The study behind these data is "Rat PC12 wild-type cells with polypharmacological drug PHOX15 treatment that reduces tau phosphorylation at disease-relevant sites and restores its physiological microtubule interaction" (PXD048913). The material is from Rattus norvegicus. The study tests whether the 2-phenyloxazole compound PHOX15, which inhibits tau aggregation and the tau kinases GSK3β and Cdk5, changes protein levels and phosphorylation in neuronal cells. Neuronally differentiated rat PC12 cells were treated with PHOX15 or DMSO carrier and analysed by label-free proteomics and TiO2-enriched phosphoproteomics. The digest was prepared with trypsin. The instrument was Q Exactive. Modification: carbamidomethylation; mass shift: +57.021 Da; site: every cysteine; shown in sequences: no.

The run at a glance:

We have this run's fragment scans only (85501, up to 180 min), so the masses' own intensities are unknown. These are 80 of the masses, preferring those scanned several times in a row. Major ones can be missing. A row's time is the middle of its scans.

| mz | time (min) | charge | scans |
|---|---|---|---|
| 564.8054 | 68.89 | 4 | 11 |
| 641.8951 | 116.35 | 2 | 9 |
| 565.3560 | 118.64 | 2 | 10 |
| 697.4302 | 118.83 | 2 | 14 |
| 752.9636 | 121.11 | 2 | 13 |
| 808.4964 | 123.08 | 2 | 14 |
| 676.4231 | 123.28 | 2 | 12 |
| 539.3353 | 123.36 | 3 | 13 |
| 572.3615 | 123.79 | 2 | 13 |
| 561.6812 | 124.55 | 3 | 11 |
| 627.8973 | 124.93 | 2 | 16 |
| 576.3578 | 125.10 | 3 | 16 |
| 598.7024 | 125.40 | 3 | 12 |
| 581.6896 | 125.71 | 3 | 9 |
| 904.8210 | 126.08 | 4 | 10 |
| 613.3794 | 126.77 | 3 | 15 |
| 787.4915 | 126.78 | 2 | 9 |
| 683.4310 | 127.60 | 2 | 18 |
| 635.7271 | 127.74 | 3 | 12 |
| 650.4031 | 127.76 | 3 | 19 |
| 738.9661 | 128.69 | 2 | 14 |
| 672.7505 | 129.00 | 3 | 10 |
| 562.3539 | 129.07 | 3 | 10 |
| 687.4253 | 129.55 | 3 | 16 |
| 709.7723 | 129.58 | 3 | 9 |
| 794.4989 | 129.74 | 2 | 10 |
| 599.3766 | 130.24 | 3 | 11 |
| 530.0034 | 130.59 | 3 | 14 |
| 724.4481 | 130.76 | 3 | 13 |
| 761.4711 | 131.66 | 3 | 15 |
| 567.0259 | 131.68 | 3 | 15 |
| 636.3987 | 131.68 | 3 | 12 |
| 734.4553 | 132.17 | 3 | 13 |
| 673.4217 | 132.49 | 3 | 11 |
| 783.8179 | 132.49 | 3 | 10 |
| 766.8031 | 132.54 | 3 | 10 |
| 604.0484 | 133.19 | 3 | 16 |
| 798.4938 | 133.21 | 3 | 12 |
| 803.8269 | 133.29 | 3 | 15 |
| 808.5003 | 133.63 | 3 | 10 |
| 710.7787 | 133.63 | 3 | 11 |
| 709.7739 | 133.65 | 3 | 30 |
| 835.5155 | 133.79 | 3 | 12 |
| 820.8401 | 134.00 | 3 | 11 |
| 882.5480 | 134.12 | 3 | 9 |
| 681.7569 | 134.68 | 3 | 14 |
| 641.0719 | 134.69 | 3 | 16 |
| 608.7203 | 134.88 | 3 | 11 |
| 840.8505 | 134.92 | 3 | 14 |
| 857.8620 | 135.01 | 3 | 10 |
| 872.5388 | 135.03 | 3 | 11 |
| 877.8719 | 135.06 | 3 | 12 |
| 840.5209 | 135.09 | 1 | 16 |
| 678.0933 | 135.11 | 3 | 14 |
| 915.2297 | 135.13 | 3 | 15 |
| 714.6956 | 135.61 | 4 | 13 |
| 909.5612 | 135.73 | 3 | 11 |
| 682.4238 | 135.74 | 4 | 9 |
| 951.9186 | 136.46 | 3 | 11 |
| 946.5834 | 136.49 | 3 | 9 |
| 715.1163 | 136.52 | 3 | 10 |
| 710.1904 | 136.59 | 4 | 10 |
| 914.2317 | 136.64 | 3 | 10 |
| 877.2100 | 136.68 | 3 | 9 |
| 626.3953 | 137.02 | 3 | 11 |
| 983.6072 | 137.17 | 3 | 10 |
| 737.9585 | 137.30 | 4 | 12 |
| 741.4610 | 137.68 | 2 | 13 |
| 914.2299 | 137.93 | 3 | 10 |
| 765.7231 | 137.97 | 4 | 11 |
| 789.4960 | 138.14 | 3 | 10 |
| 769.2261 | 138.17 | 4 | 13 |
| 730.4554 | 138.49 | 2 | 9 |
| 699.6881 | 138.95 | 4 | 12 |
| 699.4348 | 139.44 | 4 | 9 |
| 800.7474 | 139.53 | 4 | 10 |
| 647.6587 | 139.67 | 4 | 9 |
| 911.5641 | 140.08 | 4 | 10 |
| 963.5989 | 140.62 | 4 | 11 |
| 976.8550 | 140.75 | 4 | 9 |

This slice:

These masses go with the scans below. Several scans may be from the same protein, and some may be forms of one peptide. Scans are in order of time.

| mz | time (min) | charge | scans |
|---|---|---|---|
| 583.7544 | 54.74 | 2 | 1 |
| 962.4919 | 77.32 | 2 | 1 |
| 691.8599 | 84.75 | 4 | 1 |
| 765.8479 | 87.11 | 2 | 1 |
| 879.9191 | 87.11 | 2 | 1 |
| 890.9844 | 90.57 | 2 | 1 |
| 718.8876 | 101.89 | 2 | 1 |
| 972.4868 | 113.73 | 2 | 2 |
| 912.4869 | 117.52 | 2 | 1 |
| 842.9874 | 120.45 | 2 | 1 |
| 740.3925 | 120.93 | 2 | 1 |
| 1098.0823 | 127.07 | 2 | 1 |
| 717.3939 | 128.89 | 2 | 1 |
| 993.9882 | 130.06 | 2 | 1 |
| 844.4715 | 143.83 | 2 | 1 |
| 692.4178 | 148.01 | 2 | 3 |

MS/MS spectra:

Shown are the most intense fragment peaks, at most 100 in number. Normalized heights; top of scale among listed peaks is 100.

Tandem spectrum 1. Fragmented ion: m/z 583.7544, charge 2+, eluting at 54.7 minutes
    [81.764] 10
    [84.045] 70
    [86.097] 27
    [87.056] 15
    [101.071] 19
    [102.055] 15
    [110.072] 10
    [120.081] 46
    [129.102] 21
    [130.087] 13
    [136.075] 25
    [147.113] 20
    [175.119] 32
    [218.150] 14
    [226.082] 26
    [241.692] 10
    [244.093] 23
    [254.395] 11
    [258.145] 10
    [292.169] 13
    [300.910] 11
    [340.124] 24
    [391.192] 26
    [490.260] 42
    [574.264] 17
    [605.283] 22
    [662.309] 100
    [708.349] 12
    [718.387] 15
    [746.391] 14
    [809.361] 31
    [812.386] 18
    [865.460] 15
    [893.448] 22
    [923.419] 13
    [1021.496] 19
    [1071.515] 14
Assigned peaks:
175.119 → y1 +R
391.192 → y3 +SE
490.260 → y4 +V
605.283 → y5 +D
662.309 → y6 +G
923.419 → y8 +NF
244.093 → b2 +EN
226.082 → b2-18
340.124 → b3-18
102.055 → a1
84.045 → Imm-E-18
87.056 → Imm-N
120.081 → Imm-F
Suggested sequence: ENNFGDVSER - 0.99

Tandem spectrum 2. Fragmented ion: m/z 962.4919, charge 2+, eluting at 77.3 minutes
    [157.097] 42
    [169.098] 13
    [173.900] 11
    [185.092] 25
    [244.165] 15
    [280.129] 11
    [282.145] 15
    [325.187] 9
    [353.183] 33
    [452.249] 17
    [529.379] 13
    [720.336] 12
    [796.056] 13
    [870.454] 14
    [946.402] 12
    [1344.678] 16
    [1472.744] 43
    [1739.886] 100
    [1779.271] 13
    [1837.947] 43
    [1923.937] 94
Assigned peaks:
529.379 → y4
1344.678 → y11
1472.744 → y12 +Q
1739.886 → y15 +PAV
870.454 → y15^2
185.092 → b2 +SP
282.145 → b3 +P
353.183 → b4 +A
452.249 → b5 +V
157.097 → a2
325.187 → a4
169.098 → int. PA
Suggested sequence: SPPAVQQDNVDEDLIRK - 0.90

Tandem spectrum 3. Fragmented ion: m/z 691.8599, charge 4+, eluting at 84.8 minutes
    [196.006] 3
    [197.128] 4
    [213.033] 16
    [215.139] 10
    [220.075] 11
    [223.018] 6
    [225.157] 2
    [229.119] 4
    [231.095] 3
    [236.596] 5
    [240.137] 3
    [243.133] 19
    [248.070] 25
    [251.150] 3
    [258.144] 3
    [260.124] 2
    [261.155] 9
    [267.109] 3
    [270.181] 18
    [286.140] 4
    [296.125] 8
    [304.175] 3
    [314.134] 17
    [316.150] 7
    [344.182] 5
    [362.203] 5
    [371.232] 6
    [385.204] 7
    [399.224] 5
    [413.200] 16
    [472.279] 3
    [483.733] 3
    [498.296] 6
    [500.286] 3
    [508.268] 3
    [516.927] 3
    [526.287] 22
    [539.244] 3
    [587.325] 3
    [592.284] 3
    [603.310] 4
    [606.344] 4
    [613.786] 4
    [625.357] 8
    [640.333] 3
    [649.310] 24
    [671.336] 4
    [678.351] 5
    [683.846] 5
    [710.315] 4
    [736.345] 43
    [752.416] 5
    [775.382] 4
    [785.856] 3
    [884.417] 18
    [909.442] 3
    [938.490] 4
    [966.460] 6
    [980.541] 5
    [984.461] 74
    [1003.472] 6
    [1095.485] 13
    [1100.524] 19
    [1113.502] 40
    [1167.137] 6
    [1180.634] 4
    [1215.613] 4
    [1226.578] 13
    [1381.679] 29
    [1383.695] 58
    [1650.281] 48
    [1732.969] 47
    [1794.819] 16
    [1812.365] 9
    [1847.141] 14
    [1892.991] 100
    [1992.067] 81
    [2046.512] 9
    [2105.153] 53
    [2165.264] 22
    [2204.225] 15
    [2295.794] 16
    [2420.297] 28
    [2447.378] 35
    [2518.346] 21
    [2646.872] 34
Assigned peaks:
1732.969 → y16
1892.991 → y17 +C
1992.067 → y18 +V
2105.153 → y19 +L
2204.225 → y20 +V
1167.137 → y21^2 +E
2420.297 → y22 +S
248.070 → b2 +SC
938.490 → y17-17^2
220.075 → a2
286.140 → int. TSP
296.125 → int. PSE-18
314.134 → int. PSE
316.150 → int. SEV
413.200 → int. PSEV
526.287 → int. PSEVL
625.357 → int. PSEVLV
Suggested sequence: SCPSEVLVCTTSPDRPGPPTRPLLK - 0.90

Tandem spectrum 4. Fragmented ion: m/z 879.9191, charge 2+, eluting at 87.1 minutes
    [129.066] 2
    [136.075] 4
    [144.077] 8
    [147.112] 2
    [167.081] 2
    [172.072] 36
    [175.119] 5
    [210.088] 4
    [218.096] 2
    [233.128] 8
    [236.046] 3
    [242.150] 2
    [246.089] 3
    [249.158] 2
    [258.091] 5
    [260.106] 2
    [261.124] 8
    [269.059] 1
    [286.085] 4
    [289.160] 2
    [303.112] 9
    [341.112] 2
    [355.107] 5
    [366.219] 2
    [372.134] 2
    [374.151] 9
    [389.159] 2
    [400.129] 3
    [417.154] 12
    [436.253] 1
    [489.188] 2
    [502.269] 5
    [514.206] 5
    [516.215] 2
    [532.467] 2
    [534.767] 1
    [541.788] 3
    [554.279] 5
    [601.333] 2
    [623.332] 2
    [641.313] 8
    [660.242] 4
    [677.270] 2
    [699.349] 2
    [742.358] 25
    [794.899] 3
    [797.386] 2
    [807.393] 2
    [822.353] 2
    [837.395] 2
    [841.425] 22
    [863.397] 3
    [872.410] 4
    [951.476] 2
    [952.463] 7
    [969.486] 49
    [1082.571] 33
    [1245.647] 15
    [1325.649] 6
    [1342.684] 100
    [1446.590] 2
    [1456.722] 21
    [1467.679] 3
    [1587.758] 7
Assigned peaks:
175.119 → y1 +R
289.160 → y2 +N
554.279 → y4 +HQ
641.313 → y5 +S
742.358 → y6 +T
841.425 → y7 +V
969.486 → y8 +Q
1082.571 → y9 +I
541.788 → y9^2
1342.684 → y11 +PY
1456.722 → y12 +N
1587.758 → y13 +M
172.072 → b1 +[Carbamyl]-Q
303.112 → b2 +M
417.154 → b3 +N
514.206 → b4 +P
677.270 → b5 +Y
951.476 → y8-18
952.463 → y8-17
1325.649 → y11-17
286.085 → b2-17
400.129 → b3-17
660.242 → b5-17
144.077 → a1
389.159 → a3
218.096 → int. MN-28
233.128 → int. PY-28
242.150 → int. IQ
246.089 → int. MN
261.124 → int. PY
502.269 → int. PYIQ
601.333 → int. PYIQV
136.075 → Imm-Y
Suggested sequence: [Carbamyl]-QMNPYIQVTSHQNR - 0.90

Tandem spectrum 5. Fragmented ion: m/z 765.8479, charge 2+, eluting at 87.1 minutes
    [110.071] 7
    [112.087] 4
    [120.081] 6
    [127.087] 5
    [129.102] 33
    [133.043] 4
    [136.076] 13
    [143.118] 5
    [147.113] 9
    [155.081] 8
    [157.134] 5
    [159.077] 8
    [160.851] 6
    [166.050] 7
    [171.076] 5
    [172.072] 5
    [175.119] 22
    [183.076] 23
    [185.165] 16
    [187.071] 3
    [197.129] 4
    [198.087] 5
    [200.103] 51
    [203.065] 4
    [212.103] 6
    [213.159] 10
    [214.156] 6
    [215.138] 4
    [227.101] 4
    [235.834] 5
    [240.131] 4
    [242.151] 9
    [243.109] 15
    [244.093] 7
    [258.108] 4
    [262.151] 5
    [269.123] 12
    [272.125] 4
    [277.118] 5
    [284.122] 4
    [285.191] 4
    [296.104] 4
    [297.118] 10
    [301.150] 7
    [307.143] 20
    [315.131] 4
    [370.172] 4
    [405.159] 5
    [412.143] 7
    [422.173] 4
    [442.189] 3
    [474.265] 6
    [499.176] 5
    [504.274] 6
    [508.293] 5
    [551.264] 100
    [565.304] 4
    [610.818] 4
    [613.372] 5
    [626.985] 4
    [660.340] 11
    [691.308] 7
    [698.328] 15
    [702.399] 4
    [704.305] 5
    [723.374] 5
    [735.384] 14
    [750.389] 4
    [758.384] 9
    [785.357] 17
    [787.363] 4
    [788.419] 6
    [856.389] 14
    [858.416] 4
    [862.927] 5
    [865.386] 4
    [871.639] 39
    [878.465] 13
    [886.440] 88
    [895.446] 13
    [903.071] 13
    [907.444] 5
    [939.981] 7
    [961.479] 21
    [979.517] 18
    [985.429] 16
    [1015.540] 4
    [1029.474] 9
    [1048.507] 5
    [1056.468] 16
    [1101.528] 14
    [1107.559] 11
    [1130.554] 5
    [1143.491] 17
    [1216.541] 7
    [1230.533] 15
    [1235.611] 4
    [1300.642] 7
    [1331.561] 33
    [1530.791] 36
Assigned peaks:
147.113 → y1 +K
307.143 → y2 +C
551.264 → y4 +PF
698.328 → y5 +F
785.357 → y6 +S
856.389 → y7 +A
985.429 → y8 +E
1056.468 → y9 +A
1143.491 → y10 +S
1230.533 → y11 +S
1331.561 → y12 +T
200.103 → b2 +AQ
301.150 → b3 +T
129.102 → y1-18
183.076 → b2-17
284.122 → b3-17
370.172 → b4-18
405.159 → int. PFC
120.081 → Imm-F
133.043 → Imm-C(cam)
Suggested sequence: AQTSSAEASFPFCK - 0.99

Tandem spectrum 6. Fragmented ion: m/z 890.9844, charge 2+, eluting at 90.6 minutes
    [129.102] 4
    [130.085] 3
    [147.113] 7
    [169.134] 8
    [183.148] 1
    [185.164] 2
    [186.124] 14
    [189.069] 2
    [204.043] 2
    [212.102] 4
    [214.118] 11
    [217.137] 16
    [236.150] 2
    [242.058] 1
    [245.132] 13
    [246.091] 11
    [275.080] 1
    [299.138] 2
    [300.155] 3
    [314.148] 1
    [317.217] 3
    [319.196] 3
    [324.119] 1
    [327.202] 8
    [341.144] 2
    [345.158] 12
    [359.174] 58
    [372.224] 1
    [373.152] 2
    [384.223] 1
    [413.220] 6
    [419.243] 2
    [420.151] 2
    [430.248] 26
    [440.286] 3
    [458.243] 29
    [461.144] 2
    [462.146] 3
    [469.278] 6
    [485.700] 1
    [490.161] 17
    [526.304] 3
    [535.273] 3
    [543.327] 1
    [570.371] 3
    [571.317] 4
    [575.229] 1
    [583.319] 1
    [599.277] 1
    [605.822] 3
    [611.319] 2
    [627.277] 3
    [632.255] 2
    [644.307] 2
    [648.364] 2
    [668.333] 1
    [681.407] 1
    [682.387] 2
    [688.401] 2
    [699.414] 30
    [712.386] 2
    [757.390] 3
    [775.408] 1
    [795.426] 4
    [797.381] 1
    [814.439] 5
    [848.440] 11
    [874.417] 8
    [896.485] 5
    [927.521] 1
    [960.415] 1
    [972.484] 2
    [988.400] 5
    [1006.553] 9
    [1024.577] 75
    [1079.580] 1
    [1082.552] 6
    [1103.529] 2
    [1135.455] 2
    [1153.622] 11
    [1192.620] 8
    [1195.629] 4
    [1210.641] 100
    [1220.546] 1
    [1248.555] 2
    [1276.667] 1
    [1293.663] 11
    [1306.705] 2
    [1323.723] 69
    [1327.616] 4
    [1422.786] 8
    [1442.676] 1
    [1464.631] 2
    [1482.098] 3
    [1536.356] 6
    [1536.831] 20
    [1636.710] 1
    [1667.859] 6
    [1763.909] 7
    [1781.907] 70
Assigned peaks:
147.113 → y1 +K
570.371 → y5
699.414 → y6 +E
814.439 → y7 +D
927.521 → y8 +I
1024.577 → y9 +P
1153.622 → y10 +E
1210.641 → y11 +G
605.822 → y11^2
1323.723 → y12 +I
1422.786 → y13 +V
1536.831 → y14 +N
1667.859 → y15 +M
245.132 → b2 +IM
359.174 → b3 +N
458.243 → b4 +V
757.390 → b7 +IGE
1082.552 → b10 +PID
129.102 → y1-18
130.085 → y1-17
681.407 → y6-18
682.387 → y6-17
1192.620 → y11-18
1306.705 → y12-17
611.319 → b6-17
217.137 → a2
430.248 → a4
186.124 → int. NV-28
214.118 → int. NV
246.091 → int. MN
300.155 → int. IGE
327.202 → int. NVI
345.158 → int. MNV
384.223 → int. NVIG
668.333 → int. PIDERG
Suggested sequence: IMNVIGEPIDERGPIK - 0.99

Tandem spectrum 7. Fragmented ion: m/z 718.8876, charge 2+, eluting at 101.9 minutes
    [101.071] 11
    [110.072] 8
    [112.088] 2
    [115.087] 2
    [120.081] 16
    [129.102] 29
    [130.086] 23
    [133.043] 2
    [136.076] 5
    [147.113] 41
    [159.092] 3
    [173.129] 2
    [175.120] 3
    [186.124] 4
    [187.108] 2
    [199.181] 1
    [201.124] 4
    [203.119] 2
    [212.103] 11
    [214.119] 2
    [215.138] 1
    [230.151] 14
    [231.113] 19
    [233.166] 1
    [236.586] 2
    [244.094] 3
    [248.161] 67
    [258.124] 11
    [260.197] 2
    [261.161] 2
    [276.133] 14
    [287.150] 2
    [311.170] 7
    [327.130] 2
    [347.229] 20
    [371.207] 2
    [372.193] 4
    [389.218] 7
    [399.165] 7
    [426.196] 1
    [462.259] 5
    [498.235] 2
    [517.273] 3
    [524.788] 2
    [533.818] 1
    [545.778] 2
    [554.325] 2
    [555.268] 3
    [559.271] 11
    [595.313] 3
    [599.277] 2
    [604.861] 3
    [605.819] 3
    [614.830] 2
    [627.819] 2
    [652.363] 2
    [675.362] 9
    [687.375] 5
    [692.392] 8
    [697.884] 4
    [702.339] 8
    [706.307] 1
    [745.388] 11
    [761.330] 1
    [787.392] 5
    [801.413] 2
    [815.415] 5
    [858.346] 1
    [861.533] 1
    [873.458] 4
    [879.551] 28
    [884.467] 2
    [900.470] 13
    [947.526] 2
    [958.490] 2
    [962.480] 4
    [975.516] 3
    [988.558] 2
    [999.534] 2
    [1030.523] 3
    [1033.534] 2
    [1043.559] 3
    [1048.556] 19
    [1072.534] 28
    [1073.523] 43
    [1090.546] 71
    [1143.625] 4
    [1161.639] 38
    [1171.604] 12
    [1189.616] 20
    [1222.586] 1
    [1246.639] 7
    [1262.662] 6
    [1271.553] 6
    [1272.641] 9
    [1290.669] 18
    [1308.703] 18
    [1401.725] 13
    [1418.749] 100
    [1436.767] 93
Assigned peaks:
147.113 → y1 +K
248.161 → y2 +T
347.229 → y3 +V
462.259 → y4 +D
745.388 → y6 +PW
1048.556 → y8 +FR
524.788 → y8^2
1161.639 → y9 +L
1308.703 → y10 +F
276.133 → b2 +QF
389.218 → b3 +L
692.392 → b5 +FR
975.516 → b7 +PW
1090.546 → b8 +D
545.778 → b8^2
1189.616 → b9 +V
595.313 → b9^2
1290.669 → b10 +T
129.102 → y1-18
130.086 → y1-17
230.151 → y2-18
884.467 → y7-17
1143.625 → y9-18
258.124 → b2-18
371.207 → b3-18
372.193 → b3-17
675.362 → b5-17
958.490 → b7-17
1072.534 → b8-18
1073.523 → b8-17
1171.604 → b9-18
1272.641 → b10-18
101.071 → a1
947.526 → a7
1262.662 → a10
1436.767 → precursor
173.129 → int. VT-28
201.124 → int. VT
233.166 → int. FL-28
261.161 → int. FL
399.165 → int. PWD
498.235 → int. PWDV
555.268 → int. RPWD
112.088 → Imm-R-17
120.081 → Imm-F
159.092 → Imm-W
Suggested sequence: QFLFRPWDVTK - 0.99

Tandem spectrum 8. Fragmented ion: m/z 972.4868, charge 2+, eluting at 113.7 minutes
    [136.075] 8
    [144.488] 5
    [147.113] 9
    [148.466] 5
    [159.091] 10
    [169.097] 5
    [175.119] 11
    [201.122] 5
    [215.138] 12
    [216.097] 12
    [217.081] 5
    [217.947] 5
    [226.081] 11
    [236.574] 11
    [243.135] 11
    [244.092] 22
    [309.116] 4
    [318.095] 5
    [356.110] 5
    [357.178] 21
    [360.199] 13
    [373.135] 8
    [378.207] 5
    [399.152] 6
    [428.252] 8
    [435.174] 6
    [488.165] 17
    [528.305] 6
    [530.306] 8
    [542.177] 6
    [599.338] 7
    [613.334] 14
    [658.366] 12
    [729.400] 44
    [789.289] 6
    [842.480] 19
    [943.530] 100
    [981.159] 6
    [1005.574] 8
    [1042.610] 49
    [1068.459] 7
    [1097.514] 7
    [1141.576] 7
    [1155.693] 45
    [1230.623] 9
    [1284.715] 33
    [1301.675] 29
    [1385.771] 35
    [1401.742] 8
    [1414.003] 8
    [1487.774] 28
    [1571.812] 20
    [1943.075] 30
Assigned peaks:
175.119 → y1 +R
360.199 → y3 +NA
530.306 → y5 +AV
658.366 → y6 +Q
729.400 → y7 +A
842.480 → y8 +L
943.530 → y9 +T
1042.610 → y10 +V
1155.693 → y11 +L
1284.715 → y12 +E
1385.771 → y13 +T
1571.812 → y15 +DA
244.092 → b2 +NE
373.135 → b3 +E
488.165 → b4 +D
789.289 → b7 +ATE
226.081 → b2-18
356.110 → b3-17
542.177 → b5-17
216.097 → a2
201.122 → int. VT
215.138 → int. TL
243.135 → int. EL
Suggested sequence: NEEDATELVTLAQAVNAR - 0.99

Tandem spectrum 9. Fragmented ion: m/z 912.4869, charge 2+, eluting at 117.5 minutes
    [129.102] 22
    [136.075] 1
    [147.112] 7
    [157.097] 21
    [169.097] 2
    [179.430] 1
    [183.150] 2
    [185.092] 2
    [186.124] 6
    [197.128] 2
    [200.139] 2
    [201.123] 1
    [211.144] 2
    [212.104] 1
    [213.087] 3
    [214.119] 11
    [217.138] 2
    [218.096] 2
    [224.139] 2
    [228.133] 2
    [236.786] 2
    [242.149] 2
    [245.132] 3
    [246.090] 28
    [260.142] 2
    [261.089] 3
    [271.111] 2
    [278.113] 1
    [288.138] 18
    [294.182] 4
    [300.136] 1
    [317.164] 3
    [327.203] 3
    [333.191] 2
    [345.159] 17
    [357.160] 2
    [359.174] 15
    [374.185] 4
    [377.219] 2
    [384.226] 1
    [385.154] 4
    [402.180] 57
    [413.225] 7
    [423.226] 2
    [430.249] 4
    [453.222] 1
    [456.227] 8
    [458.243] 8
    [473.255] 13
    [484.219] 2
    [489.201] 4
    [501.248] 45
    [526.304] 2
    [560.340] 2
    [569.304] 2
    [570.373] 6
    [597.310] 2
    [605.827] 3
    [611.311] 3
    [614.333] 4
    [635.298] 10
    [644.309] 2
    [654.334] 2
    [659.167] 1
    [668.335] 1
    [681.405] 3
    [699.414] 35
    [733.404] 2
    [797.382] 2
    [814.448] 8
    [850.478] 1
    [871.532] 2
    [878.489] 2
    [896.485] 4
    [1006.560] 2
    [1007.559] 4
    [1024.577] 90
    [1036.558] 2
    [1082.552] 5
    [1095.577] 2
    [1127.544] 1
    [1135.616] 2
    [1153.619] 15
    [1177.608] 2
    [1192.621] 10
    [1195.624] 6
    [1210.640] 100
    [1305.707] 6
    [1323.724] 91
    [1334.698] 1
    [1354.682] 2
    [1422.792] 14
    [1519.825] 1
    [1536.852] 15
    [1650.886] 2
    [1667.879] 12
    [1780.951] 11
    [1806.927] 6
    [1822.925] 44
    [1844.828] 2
Compared with scan 6, the neutral mass is about 43.00 Da heavier. Recurring here: scan 6's y7, y9, y10, y11, y11^2, y12, y13 and y15. Shifted by that mass: that scan's b2 to 288.138, b3 to 402.180, b4 to 501.248.
Assigned peaks:
147.112 → y1 +K
570.373 → y5
699.414 → y6 +E
814.448 → y7 +D
1024.577 → y9 +PI
1153.619 → y10 +E
1210.640 → y11 +G
605.827 → y11^2
1323.724 → y12 +I
1422.792 → y13 +V
1667.879 → y15 +MN
157.097 → b1 +[Carbamyl]-I
288.138 → b2 +M
402.180 → b3 +N
501.248 → b4 +V
614.333 → b5 +I
681.405 → y6-18
1006.560 → y9-18
1007.559 → y9-17
1135.616 → y10-18
1192.621 → y11-18
1305.707 → y12-18
385.154 → b3-17
484.219 → b4-17
597.310 → b5-17
129.102 → a1
260.142 → a2
374.185 → a3
473.255 → a4
183.150 → int. PI-28
186.124 → int. NV-28
211.144 → int. PI
214.119 → int. NV
218.096 → int. MN-28
246.090 → int. MN
327.203 → int. NVI
345.159 → int. MNV
384.226 → int. NVIG
458.243 → int. MNVI
611.311 → int. PIDER
668.335 → int. PIDERG
Suggested sequence: [Carbamyl]-IMNVIGEPIDERGPIK - 0.80

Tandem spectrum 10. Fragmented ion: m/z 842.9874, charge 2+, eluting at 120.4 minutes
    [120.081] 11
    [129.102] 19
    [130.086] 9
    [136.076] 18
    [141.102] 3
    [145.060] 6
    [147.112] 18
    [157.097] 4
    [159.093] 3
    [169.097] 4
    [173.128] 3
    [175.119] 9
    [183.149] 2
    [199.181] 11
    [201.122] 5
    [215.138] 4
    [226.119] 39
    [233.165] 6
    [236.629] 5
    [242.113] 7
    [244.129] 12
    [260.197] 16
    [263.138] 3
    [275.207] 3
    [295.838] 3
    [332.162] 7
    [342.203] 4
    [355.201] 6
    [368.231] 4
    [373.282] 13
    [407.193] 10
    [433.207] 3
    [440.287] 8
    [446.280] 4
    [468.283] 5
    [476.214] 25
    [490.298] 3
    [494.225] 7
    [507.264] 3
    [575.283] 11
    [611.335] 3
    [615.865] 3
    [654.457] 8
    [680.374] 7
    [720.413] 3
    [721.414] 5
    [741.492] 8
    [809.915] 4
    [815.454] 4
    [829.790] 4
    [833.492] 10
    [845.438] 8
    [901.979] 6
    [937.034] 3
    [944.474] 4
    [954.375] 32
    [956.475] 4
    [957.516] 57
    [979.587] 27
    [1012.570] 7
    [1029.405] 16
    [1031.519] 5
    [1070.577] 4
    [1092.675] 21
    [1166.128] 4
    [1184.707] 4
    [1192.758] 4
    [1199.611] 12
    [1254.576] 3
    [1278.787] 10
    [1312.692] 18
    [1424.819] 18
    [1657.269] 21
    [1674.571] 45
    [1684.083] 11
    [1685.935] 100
Assigned peaks:
147.112 → y1 +K
260.197 → y2 +L
373.282 → y3 +L
654.457 → y6 +PAI
741.492 → y7 +S
979.587 → y9 +HT
490.298 → y9^2
1092.675 → y10 +L
1278.787 → y12 +SV
721.414 → y13^2 +Y
145.060 → b1 +[Carbamyl]-T
244.129 → b2 +V
407.193 → b3 +Y
494.225 → b4 +S
944.474 → b8
1031.519 → b9 +S
1199.611 → b11 +PA
1312.692 → b12 +I
129.102 → y1-18
130.086 → y1-17
1424.819 → y13-17
226.119 → b2-18
476.214 → b4-18
575.283 → b5-18
507.264 → b9-18^2
136.076 → Imm-Y
Suggested sequence: [Carbamyl]-TVYSVLHTSPAILLK - 0.90

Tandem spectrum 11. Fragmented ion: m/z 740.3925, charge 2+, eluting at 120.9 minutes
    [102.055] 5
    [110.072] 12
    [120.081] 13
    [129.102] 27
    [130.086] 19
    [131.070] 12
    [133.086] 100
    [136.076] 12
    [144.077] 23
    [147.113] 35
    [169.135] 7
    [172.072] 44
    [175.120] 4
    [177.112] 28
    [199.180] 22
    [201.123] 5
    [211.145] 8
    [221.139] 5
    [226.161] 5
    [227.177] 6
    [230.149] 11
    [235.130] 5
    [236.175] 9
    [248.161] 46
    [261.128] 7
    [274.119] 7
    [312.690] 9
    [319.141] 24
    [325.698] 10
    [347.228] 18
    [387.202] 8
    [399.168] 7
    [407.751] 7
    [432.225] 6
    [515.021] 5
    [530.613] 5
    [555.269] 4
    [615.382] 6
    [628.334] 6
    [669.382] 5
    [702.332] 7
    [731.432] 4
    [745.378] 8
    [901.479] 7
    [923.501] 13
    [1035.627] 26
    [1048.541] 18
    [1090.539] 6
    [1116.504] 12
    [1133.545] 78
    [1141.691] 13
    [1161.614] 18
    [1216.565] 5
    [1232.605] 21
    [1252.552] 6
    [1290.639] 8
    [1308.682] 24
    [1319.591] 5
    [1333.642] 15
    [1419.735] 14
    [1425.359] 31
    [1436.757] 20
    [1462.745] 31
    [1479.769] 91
Compared with scan 7, the neutral mass is about 43.01 Da heavier. The peaks in common include that scan's y1, y2, y3, y6 and y8. Shifted by that mass: that scan's b2 to 319.141, b3 to 432.225, b8 to 1133.545, b9 to 1232.605.
Assigned peaks:
147.113 → y1 +K
248.161 → y2 +T
347.228 → y3 +V
745.378 → y6 +PWD
901.479 → y7 +R
1048.541 → y8 +F
172.072 → b1 +[Carbamyl]-Q
319.141 → b2 +F
432.225 → b3 +L
1133.545 → b8
1232.605 → b9 +V
129.102 → y1-18
130.086 → y1-17
230.149 → y2-18
1116.504 → b8-17
144.077 → a1
1479.769 → precursor
399.168 → int. PWD
555.269 → int. RPWD
120.081 → Imm-F
Suggested sequence: [Carbamyl]-QFLFRPWDVTK - 0.90

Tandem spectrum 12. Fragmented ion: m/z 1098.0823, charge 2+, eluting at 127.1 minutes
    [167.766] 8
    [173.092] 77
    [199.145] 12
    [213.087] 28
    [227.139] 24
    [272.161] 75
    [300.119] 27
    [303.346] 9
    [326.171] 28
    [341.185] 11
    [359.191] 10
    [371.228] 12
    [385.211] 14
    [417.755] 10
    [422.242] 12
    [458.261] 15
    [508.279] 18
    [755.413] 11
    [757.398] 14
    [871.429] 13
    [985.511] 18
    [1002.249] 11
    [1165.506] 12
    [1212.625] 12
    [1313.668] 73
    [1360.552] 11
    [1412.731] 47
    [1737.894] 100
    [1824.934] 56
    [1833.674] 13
Assigned peaks:
871.429 → y7
1212.625 → y10 +IDL
1313.668 → y11 +T
1412.731 → y12 +V
1737.894 → y15 +PDI
1824.934 → y16 +S
173.092 → b2 +TA
272.161 → b3 +V
371.228 → b4 +V
458.261 → b5 +S
199.145 → int. VV
213.087 → int. PD
300.119 → int. SPD
326.171 → int. PDI
Suggested sequence: TAVVSPDIVTIDLNTFQFSK - 0.90

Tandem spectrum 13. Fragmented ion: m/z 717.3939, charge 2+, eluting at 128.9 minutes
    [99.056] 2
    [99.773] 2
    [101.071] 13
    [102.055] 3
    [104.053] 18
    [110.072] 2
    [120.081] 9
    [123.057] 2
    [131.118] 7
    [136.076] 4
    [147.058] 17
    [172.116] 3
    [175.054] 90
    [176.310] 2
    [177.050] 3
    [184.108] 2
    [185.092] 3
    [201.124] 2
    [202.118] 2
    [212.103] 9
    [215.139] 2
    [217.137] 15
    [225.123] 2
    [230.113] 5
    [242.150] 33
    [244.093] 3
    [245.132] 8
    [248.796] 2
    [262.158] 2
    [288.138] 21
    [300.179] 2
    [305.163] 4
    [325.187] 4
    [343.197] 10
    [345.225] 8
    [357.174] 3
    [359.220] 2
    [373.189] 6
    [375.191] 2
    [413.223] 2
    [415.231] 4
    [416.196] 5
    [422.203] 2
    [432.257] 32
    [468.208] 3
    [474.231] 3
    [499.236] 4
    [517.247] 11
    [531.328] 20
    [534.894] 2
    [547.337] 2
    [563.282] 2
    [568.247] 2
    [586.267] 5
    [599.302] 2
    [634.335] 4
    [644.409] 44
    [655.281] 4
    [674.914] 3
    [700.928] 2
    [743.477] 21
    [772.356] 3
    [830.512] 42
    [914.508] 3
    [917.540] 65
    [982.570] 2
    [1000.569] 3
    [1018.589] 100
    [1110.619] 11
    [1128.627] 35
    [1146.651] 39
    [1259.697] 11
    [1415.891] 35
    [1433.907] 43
Assigned peaks:
345.225 → y3 +GLR
432.257 → y4 +S
531.328 → y5 +V
644.409 → y6 +L
743.477 → y7 +V
830.512 → y8 +S
917.540 → y9 +S
1018.589 → y10 +T
1146.651 → y11 +Q
175.054 → b1 +[Carbamyl]-M
288.138 → b2 +L
416.196 → b3 +Q
517.247 → b4 +T
415.231 → y4-17
1000.569 → y10-18
1128.627 → y11-18
499.236 → b4-18
586.267 → b5-18
147.058 → a1
202.118 → int. QT-28
212.103 → int. QT-18
230.113 → int. QT
242.150 → int. LQ
325.187 → int. LQT-18
343.197 → int. LQT
375.191 → int. TSSV
101.071 → Imm-Q
104.053 → Imm-M
Suggested sequence: [Carbamyl]-MLQTSSVLVSGLR - 0.90

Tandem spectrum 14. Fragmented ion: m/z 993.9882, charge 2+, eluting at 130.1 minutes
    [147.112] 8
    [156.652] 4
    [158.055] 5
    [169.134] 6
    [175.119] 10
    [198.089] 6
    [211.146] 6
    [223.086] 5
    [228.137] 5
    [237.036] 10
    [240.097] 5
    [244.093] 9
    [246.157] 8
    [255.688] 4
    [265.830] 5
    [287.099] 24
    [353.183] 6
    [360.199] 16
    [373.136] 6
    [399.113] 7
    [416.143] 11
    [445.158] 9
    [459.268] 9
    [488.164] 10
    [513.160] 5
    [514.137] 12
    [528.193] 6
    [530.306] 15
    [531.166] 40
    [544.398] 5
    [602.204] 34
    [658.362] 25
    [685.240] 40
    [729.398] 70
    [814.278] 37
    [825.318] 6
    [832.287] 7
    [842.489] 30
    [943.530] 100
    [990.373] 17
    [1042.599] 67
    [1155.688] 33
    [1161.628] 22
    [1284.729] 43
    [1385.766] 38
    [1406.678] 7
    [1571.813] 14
Compared with scan 8, the neutral mass is about 43.00 Da heavier. Shared peaks include scan 8's y7, y8, y9, y10, y11, y12, y13 and y15. Shifted by that mass: scan 8's b2 to 287.099, b3 to 416.143, b4 to 531.166, b7 to 832.287.
Assigned peaks:
175.119 → y1 +R
246.157 → y2 +A
360.199 → y3 +N
459.268 → y4 +V
530.306 → y5 +A
658.362 → y6 +Q
729.398 → y7 +A
842.489 → y8 +L
943.530 → y9 +T
1042.599 → y10 +V
1155.688 → y11 +L
1284.729 → y12 +E
1385.766 → y13 +T
1571.813 → y15 +DA
158.055 → b1 +[Carbamyl]-N
287.099 → b2 +E
416.143 → b3 +E
531.166 → b4 +D
602.204 → b5 +A
832.287 → b7 +TE
399.113 → b3-17
513.160 → b4-18
514.137 → b4-17
685.240 → b6-18
814.278 → b7-18
445.158 → int. EEDA
Suggested sequence: [Carbamyl]-NEEDATELVTLAQAVNAR - 0.85

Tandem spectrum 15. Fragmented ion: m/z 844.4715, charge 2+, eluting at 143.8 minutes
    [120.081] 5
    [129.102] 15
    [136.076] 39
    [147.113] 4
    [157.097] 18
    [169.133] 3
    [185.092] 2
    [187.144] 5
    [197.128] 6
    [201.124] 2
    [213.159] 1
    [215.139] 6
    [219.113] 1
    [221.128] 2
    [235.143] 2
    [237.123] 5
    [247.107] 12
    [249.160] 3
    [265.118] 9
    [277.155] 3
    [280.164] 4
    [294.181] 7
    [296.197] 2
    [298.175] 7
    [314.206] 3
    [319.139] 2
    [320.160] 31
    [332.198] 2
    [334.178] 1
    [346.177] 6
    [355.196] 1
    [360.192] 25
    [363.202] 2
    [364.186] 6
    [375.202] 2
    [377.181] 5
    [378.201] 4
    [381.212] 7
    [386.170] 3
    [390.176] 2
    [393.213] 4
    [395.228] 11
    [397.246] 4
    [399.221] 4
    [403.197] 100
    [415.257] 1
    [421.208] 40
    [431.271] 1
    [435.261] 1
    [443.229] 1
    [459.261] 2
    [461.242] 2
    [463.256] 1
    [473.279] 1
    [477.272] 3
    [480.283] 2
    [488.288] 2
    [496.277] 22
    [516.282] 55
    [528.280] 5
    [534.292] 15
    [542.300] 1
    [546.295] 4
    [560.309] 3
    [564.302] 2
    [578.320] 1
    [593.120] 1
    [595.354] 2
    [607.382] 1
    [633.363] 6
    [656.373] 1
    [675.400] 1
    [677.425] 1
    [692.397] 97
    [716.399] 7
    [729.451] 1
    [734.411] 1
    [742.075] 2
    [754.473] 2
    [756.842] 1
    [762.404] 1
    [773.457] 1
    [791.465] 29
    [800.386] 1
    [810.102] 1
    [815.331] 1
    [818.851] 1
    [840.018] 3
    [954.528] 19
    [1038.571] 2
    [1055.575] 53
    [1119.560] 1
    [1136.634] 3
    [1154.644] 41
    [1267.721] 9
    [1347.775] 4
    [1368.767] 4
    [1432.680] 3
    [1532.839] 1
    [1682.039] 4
Assigned peaks:
147.113 → y1 +K
294.181 → y2 +F
395.228 → y3 +T
496.277 → y4 +T
692.397 → y6 +PV
791.465 → y7 +V
954.528 → y8 +Y
1055.575 → y9 +T
1154.644 → y10 +V
277.155 → b2 +LY
378.201 → b3 +T
734.411 → b6 +RVT
129.102 → y1-18
578.320 → y5-17
773.457 → y7-18
1136.634 → y10-18
360.192 → b3-18
249.160 → a2
169.133 → int. VP-28
197.128 → int. VP
201.124 → int. VT
237.123 → int. YT-28
247.107 → int. YT-18
265.118 → int. YT
280.164 → int. PVT-18
296.197 → int. VPV
298.175 → int. PVT
346.177 → int. VTY-18
364.186 → int. VTY
397.246 → int. VPVT
399.221 → int. PVTT
459.261 → int. YVPV
461.242 → int. TYVP
463.256 → int. VTYV
546.295 → int. PVTTF
120.081 → Imm-F
136.076 → Imm-Y
Suggested sequence: LYTRVTYVPVTTFK - 0.99

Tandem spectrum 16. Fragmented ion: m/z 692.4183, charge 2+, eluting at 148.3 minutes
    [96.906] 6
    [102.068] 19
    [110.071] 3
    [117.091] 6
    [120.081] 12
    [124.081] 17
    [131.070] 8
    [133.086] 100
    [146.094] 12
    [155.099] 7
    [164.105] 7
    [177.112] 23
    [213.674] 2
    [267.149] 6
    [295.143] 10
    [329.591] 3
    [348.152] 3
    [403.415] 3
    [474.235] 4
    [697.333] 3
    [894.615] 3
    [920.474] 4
Assigned peaks: nothing assigned
Suggested sequence: unassigned

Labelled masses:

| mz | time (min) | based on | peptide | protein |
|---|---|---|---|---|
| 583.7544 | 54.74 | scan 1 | ENNFGDVSER | Galnt6 |
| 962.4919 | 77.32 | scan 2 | SPPAVQQDNVDEDLIRK | Uba1 |
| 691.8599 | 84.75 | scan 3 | SCPSEVLVCTTSPDRPGPPTRPLLK | Fndc3b |
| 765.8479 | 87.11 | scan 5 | AQTSSAEASFPFCK | Mad1l1 |
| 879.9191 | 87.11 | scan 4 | [Carbamyl]-QMNPYIQVTSHQNR | Uba1 |
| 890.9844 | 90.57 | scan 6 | IMNVIGEPIDERGPIK | Atp5f1b |
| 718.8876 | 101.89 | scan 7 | QFLFRPWDVTK | Uba1 |
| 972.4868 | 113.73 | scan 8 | NEEDATELVTLAQAVNAR | Uba1 |
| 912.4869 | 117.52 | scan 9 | [Carbamyl]-IMNVIGEPIDERGPIK (uncertain) | Atp5f1b, if the peptide is right |
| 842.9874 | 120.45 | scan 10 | [Carbamyl]-TVYSVLHTSPAILLK | Galnt6 |
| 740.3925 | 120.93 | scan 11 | [Carbamyl]-QFLFRPWDVTK | Uba1 |
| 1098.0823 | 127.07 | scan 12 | TAVVSPDIVTIDLNTFQFSK | Galnt6 |
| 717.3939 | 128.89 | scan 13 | [Carbamyl]-MLQTSSVLVSGLR | Uba1 |
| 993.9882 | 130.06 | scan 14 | [Carbamyl]-NEEDATELVTLAQAVNAR | Uba1 |
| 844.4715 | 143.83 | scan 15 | LYTRVTYVPVTTFK | a variant or close relative of Rpl31 |
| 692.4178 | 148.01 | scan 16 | no label | - |

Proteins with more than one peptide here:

- Scans 1, 10 and 12: 3 peptides of Polypeptide N-acetylgalactosaminyltransferase (Galnt6, D4A864). These scans cover residues 196-210, 291-310 and 456-465 of its 622 residues.
- Scans 2, 4, 7, 8, 11, 13 and 14: 5 peptides of Ubiquitin-like modifier-activating enzyme 1 (Uba1, Q5U300). These scans cover residues 69-81, 351-385, 516-526 and 538-551 of its 1058 residues.